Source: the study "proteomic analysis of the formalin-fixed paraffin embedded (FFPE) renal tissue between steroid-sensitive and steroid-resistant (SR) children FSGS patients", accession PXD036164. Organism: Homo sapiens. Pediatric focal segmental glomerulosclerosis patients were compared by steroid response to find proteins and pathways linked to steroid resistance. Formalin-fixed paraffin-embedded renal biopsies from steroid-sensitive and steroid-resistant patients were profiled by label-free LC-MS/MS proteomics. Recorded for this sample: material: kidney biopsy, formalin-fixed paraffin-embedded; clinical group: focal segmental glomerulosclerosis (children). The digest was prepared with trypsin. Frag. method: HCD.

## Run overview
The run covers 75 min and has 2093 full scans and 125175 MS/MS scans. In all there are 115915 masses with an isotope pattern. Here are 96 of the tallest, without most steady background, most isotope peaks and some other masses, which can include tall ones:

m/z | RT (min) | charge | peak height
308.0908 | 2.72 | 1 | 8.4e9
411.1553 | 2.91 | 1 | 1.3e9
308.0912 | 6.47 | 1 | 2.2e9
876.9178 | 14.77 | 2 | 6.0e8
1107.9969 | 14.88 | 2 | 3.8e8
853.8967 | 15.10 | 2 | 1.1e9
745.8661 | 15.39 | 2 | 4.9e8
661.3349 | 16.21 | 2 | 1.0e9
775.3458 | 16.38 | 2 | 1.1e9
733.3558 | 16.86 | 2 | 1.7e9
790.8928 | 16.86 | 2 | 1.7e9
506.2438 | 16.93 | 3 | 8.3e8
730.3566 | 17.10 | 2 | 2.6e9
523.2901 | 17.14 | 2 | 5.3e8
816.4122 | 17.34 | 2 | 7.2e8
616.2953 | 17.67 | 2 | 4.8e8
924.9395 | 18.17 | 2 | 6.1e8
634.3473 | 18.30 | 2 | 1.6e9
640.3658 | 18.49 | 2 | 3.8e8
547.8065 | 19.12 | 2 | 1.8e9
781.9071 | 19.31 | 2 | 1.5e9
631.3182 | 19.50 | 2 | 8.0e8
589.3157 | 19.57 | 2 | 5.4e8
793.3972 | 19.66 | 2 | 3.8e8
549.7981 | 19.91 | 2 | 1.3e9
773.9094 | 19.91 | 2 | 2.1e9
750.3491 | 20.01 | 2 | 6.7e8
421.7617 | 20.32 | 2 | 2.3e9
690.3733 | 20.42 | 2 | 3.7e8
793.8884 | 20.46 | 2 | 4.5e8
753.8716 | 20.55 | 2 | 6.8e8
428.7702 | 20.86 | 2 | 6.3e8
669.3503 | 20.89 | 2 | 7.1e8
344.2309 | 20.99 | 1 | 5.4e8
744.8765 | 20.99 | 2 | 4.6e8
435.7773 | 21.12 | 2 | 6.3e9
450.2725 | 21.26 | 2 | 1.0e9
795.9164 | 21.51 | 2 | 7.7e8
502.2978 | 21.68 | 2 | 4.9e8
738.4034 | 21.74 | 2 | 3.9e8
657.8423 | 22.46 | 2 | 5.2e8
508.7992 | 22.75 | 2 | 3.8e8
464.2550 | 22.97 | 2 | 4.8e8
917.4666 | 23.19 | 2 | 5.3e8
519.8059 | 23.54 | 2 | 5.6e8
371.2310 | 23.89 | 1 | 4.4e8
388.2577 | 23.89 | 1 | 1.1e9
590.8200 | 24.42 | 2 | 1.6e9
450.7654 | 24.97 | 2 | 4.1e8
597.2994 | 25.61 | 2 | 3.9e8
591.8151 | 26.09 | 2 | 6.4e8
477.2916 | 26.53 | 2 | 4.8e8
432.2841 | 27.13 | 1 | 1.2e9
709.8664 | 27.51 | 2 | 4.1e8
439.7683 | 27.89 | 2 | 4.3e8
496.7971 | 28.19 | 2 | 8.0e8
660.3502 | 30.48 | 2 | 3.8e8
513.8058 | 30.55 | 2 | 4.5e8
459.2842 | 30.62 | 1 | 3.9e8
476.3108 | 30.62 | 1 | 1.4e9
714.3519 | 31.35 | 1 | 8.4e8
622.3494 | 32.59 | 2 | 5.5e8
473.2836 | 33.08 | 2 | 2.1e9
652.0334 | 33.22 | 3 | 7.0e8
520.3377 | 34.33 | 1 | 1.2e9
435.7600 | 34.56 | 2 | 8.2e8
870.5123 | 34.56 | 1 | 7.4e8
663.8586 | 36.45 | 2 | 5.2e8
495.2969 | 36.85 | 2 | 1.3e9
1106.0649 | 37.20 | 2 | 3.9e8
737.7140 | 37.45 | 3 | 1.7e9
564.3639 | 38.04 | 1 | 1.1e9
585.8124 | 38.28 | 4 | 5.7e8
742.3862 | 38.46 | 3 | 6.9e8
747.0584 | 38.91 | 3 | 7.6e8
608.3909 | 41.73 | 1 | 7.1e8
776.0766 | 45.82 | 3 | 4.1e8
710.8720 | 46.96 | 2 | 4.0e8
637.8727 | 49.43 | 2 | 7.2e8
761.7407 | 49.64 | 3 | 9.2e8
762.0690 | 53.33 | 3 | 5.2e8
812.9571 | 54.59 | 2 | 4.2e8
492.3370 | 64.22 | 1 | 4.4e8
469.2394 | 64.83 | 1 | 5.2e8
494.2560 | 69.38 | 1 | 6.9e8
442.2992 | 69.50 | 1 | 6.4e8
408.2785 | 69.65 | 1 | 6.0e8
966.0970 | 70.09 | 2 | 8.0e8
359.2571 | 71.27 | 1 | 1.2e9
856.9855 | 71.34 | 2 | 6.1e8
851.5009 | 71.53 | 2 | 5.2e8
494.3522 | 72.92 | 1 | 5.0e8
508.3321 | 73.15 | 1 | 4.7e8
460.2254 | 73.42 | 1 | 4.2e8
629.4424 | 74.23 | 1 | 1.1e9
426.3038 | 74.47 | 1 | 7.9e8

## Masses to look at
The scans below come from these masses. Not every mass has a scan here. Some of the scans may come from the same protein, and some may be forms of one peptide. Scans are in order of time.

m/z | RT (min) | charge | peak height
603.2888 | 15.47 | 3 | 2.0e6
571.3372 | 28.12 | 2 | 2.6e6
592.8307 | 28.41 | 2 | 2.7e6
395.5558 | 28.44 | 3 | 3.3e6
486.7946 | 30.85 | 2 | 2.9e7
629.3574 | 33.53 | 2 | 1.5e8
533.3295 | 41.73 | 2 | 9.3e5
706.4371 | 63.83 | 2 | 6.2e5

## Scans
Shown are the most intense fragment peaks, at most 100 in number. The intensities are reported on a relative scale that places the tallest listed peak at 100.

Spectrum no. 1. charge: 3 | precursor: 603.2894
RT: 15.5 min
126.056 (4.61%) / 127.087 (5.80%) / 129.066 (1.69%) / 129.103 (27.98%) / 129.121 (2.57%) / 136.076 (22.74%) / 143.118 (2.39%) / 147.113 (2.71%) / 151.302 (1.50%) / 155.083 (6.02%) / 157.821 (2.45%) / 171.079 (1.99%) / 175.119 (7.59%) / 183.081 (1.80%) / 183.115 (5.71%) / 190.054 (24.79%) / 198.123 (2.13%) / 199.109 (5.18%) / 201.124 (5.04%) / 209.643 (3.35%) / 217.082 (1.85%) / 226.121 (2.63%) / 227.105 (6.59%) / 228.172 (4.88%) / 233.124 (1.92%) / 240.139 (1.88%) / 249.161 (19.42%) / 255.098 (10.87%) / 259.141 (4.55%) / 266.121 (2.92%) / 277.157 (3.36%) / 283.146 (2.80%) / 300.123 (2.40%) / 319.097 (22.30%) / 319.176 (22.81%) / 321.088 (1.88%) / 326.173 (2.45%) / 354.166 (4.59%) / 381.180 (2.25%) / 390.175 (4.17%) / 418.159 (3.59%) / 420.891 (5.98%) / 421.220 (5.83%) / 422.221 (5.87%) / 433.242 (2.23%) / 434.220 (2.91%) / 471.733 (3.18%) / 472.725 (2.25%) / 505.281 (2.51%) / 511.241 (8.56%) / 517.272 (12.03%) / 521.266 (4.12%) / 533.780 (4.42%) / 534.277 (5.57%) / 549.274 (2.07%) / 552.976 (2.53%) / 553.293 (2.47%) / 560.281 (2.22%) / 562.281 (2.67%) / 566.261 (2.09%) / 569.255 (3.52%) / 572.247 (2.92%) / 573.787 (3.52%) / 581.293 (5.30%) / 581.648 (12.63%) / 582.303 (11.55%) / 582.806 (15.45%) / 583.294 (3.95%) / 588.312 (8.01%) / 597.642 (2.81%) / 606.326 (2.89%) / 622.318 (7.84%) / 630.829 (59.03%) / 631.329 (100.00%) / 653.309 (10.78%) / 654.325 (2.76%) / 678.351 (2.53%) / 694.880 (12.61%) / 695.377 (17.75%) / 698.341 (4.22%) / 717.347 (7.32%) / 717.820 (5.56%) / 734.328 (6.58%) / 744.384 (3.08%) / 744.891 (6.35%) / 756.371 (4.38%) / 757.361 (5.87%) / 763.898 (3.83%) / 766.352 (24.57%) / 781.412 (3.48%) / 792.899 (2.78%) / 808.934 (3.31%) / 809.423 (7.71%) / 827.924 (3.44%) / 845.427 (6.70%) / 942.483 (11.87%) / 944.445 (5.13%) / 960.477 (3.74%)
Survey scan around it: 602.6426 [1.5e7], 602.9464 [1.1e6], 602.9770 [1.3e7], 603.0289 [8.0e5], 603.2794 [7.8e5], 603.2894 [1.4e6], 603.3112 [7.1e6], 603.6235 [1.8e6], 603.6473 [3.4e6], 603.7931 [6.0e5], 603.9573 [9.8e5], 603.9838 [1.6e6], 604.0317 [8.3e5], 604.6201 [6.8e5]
Assigned peaks: 175.119 y1; 319.176 y3; 517.272 y5; 259.141 y5^2; 588.312 y6; 717.347 y7; 960.477 y9; 653.309 y12^2; 717.820 y13^2; 766.352 y14^2; 277.157 b2; 942.483 y9-18; 471.733 y9-18^2; 249.161 a2; 136.076 immonium Y
Proposed peptide: LYPESEEDKEAPTGSR, very high, 99%

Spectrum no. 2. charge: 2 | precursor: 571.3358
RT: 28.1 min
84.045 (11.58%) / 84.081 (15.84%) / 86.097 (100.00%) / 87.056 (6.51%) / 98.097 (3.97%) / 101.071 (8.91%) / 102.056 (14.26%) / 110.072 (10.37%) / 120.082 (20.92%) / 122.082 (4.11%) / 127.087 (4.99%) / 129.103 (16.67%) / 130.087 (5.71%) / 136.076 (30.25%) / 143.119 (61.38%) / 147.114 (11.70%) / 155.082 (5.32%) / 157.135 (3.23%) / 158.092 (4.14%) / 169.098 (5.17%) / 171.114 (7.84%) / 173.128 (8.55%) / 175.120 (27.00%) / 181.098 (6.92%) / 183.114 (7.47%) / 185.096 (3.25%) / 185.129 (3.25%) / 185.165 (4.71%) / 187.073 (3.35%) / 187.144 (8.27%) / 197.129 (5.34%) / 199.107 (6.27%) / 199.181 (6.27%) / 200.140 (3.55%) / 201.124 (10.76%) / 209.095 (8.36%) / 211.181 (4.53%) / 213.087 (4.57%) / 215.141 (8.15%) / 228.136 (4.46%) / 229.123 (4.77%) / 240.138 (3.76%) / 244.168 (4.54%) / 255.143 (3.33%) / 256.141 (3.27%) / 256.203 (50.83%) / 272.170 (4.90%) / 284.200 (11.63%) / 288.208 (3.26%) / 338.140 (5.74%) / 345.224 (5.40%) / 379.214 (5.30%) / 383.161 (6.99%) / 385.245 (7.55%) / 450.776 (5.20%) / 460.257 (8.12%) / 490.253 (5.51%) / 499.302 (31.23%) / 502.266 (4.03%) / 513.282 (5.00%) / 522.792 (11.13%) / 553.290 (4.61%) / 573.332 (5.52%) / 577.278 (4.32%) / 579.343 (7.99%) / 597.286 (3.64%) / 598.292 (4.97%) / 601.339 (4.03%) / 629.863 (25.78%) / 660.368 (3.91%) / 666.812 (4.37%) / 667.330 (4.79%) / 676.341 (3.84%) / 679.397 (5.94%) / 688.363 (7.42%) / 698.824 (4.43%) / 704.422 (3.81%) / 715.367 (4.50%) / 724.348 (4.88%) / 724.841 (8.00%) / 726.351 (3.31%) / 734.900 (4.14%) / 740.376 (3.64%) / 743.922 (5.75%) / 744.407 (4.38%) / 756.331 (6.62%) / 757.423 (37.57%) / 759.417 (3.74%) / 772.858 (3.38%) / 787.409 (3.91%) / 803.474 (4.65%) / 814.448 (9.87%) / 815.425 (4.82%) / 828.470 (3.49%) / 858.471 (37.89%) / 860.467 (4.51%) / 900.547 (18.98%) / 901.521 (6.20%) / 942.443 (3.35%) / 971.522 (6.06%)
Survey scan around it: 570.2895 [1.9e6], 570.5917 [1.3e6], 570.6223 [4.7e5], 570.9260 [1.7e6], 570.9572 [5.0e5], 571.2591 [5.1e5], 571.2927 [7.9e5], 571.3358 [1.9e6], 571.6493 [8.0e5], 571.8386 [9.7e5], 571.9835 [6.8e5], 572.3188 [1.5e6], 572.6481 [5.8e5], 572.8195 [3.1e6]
Assigned peaks: 175.120 y1; 660.368 y6; 757.423 y7; 379.214 y7^2; 858.471 y8; 171.114 b1; 284.200 b2; 385.245 b3; 158.092 y1-17; 143.119 a1; 256.203 a2; 84.045 immonium E-18; 86.097 immonium L/I; 102.056 immonium E
Proposed peptide: (+57.02)-LITPAVVSER, high, 85%

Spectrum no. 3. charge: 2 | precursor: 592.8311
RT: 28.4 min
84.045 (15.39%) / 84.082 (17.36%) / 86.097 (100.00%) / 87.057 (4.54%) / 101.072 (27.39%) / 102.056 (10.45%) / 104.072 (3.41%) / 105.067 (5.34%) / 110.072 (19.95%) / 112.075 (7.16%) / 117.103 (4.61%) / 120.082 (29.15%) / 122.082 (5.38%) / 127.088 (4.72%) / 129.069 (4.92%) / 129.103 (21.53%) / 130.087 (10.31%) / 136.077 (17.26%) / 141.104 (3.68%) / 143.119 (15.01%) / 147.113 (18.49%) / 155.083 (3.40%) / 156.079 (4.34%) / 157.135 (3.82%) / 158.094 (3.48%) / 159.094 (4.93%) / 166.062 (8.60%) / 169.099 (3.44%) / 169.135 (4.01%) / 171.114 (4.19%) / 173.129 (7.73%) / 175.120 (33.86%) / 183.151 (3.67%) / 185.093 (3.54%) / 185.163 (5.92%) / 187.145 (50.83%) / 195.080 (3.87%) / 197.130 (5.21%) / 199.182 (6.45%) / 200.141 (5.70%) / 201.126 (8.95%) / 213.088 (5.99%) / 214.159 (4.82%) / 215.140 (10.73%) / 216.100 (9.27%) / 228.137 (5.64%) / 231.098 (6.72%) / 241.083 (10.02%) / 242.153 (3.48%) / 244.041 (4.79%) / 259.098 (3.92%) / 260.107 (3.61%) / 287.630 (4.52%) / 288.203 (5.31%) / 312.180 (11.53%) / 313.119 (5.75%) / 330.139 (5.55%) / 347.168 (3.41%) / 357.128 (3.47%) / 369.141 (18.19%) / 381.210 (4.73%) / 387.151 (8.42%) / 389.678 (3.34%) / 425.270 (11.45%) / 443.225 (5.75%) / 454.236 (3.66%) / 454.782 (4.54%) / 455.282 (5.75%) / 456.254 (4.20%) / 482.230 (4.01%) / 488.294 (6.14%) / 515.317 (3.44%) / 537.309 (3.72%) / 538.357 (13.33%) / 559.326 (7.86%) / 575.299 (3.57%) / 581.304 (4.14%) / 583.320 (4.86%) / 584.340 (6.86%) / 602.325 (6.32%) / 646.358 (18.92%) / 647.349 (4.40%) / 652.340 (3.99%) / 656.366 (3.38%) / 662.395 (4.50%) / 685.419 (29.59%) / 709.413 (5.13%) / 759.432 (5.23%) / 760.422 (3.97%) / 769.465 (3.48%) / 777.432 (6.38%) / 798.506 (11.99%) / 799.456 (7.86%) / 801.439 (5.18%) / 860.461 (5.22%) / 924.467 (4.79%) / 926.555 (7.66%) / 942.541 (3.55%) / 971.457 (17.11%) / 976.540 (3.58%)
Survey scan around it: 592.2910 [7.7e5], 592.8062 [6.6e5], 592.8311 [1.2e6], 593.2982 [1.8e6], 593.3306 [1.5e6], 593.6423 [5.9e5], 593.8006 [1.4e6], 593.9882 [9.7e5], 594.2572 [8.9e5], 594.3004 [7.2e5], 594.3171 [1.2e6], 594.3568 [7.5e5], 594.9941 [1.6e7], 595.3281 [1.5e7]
Assigned peaks: 175.120 y1; 312.180 y2; 425.270 y3; 538.357 y4; 685.419 y5; 798.506 y6; 926.555 y7; 259.098 b2; 387.151 b3; 158.094 y1-17; 241.083 b2-18; 369.141 b3-18; 482.230 b4-18; 102.056 a1; 231.098 a2; 84.045 immonium E-18; 86.097 immonium L/I; 101.072 immonium Q; 110.072 immonium H; 120.082 immonium F
Proposed peptide: EEQIFLLHR, very high, 99%

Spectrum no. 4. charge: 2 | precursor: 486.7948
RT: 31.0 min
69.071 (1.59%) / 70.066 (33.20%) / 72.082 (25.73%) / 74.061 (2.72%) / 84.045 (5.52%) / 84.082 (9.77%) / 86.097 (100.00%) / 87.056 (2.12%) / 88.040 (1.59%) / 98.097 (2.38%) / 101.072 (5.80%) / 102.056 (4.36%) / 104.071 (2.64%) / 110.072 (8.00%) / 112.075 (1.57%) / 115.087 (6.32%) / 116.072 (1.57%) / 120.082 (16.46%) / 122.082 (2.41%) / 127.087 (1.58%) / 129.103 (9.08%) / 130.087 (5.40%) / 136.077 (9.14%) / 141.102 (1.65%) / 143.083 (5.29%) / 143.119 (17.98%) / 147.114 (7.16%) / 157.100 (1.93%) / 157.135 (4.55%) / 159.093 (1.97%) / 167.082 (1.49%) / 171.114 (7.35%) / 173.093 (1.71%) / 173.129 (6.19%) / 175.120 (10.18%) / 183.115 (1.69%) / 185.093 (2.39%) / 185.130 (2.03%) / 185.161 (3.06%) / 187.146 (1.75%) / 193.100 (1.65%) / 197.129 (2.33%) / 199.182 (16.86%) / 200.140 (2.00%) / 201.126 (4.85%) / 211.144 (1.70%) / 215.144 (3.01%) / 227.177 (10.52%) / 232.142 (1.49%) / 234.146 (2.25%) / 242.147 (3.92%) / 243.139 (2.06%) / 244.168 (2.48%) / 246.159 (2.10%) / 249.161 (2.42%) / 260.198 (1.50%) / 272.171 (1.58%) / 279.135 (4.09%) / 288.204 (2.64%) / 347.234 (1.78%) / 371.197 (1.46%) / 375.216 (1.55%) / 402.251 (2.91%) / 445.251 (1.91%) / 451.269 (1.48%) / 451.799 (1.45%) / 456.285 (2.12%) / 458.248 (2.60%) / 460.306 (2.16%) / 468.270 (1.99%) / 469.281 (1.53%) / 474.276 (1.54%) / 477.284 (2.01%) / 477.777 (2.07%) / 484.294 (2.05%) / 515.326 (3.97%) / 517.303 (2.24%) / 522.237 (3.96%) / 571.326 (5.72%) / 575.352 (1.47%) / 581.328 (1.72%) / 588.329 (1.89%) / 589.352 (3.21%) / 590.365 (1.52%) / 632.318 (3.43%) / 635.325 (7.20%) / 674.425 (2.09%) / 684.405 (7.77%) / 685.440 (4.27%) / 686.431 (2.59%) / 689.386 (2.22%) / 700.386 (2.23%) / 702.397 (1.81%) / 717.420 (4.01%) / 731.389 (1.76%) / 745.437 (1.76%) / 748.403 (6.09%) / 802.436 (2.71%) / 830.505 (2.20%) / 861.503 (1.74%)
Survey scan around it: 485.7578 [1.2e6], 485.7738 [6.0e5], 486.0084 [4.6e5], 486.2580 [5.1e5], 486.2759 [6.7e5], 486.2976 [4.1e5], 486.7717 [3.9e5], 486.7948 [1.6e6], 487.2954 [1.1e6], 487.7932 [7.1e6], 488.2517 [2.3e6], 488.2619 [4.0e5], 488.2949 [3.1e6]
Assigned peaks: 147.114 y1; 234.146 y2; 347.234 y3; 589.352 y5; 717.420 y6; 830.505 y7; 451.269 y8^2; 143.083 b2; 129.103 y1-18; 130.087 y1-17; 700.386 y6-17; 115.087 a2; 371.197 int(LQE); 84.045 immonium E-18; 84.082 immonium K-17; 86.097 immonium L/I; 101.072 immonium Q; 102.056 immonium E
Proposed peptide: AALQELLSK, very high, 99%

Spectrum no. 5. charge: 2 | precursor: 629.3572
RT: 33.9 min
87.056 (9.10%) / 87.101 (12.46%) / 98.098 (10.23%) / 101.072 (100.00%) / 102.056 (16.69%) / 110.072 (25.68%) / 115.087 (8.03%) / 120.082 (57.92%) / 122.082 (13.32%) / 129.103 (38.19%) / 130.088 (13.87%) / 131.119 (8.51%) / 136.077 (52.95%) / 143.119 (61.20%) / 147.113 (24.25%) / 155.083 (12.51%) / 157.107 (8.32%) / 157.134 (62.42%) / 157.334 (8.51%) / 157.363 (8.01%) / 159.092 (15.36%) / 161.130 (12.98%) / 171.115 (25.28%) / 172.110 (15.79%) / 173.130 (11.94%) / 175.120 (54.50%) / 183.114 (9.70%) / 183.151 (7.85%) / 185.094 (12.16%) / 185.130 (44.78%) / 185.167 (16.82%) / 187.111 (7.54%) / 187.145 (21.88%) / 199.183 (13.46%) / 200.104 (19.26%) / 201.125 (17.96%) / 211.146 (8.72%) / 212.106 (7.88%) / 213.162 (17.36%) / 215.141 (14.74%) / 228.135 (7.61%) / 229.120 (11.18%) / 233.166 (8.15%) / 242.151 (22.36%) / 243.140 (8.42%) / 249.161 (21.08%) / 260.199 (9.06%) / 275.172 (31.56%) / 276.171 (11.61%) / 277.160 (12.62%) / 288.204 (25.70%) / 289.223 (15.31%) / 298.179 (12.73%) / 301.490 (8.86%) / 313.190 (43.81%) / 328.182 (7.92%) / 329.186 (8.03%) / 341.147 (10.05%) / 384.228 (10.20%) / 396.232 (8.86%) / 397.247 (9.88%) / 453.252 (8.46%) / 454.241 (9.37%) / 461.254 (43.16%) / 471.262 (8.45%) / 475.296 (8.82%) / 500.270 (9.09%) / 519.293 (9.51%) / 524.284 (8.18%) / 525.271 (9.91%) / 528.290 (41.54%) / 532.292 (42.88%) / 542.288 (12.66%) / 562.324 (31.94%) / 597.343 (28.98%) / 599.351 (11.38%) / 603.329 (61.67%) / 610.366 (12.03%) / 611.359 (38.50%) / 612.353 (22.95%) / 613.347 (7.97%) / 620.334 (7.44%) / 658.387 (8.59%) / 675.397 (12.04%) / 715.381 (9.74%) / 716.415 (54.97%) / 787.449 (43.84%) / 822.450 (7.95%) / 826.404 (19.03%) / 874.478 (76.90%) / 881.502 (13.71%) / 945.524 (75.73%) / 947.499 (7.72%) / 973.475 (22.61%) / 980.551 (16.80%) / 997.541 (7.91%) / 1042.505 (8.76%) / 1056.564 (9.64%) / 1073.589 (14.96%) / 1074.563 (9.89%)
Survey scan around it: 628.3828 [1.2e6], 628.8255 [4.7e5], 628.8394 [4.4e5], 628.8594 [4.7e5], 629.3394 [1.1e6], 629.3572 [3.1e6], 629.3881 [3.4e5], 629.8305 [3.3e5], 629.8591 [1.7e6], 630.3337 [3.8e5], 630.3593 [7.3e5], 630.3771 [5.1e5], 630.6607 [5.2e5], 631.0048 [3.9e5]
Assigned peaks: 147.113 y1; 716.415 y6; 787.449 y7; 1073.589 y11; 185.130 b2; 242.151 b3; 329.186 b4; 471.262 b6; 542.288 b7; 129.103 y1-18; 130.088 y1-17; 201.125 y2-17; 500.270 y10-17^2; 1056.564 y11-17; 528.290 y11-18^2; 453.252 b6-18; 524.284 b7-18; 157.134 a2; 620.334 precursor-18^2; 101.072 immonium Q
Proposed peptide: ALGSAAADAQR(+28.03)AK, moderate, 65%

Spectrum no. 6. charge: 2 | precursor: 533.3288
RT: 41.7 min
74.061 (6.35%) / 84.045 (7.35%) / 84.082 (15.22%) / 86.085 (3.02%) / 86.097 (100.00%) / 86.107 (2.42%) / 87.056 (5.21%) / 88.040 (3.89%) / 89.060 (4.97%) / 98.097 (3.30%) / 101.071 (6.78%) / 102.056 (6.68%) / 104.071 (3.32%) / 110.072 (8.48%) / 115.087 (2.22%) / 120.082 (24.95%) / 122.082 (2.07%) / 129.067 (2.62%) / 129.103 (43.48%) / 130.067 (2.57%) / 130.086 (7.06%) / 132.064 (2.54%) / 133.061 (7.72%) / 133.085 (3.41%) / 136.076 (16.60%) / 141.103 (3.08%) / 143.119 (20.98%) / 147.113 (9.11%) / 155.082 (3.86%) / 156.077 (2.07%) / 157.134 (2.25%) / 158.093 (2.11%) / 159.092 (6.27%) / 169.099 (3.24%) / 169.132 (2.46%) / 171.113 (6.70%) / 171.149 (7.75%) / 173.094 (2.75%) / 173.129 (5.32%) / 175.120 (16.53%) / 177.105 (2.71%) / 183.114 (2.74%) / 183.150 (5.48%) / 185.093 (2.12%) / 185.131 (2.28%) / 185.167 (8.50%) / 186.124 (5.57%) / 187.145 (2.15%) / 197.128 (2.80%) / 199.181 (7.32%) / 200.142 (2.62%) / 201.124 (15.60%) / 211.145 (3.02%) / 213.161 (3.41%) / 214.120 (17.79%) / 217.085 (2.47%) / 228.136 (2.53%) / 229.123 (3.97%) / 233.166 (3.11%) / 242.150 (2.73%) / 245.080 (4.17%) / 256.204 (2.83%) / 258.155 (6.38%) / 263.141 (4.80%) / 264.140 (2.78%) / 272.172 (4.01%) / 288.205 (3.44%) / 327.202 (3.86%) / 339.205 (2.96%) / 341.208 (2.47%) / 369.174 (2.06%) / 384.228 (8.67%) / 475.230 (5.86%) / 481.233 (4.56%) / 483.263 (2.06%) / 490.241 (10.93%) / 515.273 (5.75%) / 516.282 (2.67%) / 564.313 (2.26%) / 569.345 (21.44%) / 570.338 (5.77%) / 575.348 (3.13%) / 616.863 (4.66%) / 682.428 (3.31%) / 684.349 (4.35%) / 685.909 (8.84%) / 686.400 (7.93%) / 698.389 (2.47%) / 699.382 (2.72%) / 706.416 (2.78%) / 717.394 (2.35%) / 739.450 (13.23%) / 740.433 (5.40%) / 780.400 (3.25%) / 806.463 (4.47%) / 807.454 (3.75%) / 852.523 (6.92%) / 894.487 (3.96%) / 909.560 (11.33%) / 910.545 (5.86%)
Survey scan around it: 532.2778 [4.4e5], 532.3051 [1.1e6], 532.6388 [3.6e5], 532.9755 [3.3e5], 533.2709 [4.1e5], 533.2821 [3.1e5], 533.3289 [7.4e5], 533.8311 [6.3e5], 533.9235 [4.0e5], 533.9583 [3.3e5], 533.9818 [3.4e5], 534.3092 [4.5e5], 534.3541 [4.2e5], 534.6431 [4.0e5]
Assigned peaks: 175.120 y1; 272.172 y2; 569.345 y5; 682.428 y6; 739.450 y7; 852.523 y8; 909.560 y9; 214.120 b2; 327.202 b3; 384.228 b4; 158.093 y1-17; 129.103 a1; 186.124 a2; 228.136 int(GLG); 86.097 immonium L/I
Proposed peptide: (+57.02)-VGLGLPLSPR, high, 85%

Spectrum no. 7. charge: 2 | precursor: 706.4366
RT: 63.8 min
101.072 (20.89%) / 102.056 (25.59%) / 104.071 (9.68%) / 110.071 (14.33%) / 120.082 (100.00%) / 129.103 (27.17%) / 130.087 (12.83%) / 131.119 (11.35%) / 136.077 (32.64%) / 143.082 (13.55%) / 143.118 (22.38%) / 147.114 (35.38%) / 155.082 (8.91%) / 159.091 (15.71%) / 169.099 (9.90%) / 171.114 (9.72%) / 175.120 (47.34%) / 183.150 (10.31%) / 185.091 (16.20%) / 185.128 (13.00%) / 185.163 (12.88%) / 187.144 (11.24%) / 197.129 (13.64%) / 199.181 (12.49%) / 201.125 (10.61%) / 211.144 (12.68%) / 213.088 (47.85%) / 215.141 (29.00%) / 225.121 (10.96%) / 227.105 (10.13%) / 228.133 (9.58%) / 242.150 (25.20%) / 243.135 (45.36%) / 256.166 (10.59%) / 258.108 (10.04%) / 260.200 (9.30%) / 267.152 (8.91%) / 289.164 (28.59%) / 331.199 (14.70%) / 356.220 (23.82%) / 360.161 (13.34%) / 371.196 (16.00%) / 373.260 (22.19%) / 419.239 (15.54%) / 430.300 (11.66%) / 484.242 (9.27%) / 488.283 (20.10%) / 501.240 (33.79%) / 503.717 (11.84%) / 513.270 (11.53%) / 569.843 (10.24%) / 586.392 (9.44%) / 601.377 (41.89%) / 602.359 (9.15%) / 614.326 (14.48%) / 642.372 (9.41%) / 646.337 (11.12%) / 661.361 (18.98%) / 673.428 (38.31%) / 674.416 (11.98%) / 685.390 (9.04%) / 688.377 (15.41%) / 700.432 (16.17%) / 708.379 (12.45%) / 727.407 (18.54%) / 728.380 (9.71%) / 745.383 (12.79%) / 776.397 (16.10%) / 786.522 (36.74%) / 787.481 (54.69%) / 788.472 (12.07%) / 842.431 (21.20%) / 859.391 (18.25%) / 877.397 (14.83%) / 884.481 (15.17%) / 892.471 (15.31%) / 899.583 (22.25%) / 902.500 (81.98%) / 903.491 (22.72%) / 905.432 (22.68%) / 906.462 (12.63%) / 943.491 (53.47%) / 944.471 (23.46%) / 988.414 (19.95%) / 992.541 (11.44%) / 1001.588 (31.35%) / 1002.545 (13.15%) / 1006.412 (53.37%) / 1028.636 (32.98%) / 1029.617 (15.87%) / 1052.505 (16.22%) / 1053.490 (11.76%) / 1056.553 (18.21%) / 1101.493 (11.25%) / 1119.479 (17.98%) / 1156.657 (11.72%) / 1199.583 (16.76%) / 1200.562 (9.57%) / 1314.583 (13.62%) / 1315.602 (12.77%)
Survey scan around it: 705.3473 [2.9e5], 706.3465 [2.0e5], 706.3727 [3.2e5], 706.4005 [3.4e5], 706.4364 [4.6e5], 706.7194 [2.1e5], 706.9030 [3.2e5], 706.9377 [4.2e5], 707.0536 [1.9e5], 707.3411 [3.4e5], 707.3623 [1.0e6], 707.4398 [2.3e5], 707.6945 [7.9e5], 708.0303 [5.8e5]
Assigned peaks: 147.114 y1; 260.200 y2; 430.300 y4; 586.392 y5; 673.428 y6; 786.522 y7; 899.583 y8; 1028.636 y9; 143.082 b2; 256.166 b3; 513.270 b5; 129.103 y1-18; 130.087 y1-17; 569.843 y10-18^2; 101.072 immonium Q; 102.056 immonium E
Proposed peptide: AALQELLSK(+27.99)GLIK, low, 40%

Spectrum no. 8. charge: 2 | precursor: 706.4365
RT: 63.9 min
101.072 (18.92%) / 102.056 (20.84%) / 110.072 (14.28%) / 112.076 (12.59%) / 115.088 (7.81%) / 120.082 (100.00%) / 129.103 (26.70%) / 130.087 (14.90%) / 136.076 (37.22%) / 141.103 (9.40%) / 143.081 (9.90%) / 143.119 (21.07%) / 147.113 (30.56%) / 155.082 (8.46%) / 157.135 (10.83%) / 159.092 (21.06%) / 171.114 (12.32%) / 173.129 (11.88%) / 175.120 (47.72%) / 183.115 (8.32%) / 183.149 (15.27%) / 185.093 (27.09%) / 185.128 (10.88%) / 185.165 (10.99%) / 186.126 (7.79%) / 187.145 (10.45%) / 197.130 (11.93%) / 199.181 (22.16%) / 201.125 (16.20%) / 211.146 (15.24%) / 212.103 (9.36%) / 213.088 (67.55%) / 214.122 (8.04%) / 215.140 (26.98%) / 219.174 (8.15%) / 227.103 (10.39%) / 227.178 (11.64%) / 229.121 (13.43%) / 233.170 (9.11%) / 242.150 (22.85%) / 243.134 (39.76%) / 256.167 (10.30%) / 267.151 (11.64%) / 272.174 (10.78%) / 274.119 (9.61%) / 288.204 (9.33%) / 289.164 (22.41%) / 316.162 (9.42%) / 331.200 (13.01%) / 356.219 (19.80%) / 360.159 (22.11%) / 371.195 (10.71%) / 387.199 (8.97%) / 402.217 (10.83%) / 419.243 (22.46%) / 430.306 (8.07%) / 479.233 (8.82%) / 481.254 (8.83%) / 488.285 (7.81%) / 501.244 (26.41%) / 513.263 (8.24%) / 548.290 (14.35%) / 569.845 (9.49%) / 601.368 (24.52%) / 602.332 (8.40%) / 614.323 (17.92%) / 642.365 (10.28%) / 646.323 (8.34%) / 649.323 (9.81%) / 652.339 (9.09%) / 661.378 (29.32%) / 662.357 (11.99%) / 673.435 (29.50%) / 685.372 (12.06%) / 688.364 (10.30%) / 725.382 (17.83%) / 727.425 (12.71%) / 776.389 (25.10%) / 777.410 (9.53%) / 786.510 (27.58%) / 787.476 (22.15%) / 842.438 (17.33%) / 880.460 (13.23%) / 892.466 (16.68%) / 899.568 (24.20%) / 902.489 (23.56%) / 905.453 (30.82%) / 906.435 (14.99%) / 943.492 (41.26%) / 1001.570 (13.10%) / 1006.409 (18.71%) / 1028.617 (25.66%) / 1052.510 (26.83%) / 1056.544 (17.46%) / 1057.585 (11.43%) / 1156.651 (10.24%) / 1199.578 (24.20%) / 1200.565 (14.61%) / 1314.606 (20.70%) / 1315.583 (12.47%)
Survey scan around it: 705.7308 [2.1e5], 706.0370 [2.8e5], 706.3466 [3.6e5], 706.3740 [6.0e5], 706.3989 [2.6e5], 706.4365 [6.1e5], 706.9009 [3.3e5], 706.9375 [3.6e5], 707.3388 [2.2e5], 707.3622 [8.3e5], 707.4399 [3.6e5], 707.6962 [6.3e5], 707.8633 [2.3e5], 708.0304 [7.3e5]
Assigned peaks: 147.113 y1; 430.306 y4; 673.435 y6; 786.510 y7; 1028.617 y9; 143.081 b2; 256.167 b3; 513.263 b5; 129.103 y1-18; 130.087 y1-17; 569.845 y10-18^2; 115.088 a2; 101.072 immonium Q; 102.056 immonium E
Proposed peptide: AALQELLSK(+27.99)GLIK, low, 40%

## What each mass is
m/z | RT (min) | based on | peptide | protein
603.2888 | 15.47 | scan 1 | LYPESEEDKEAPTGSR | PTH1R
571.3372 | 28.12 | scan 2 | (+57.02)-LITPAVVSER | RPS25
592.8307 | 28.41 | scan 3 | EEQIFLLHR | PTH1R
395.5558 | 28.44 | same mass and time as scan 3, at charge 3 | EEQIFLLHR | PTH1R
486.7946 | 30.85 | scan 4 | AALQELLSK | RPS25
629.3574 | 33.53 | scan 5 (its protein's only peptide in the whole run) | ALGSAAADAQR(+28.03)AK (uncertain) | LAMC2, if the peptide is right (rests on one peptide)
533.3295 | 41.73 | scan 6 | (+57.02)-VGLGLPLSPR | PTH1R
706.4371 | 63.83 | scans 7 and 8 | AALQELLSK(+27.99)GLIK (only a guess) | RPS25, if the peptide is right

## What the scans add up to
- Scans 1, 3 and 6: 3 peptides of Parathyroid hormone/parathyroid hormone-related peptide receptor (PTH1R, Q03431). These scans cover residues 35-43, 87-102 and 512-521 of its 593 residues.
- Scans 2 and 4: 2 peptides of Small ribosomal subunit protein eS25 (RPS25, P62851). These scans cover residues 67-76 and 86-94 of its 125 residues. Scans 7 and 8 may belong here too.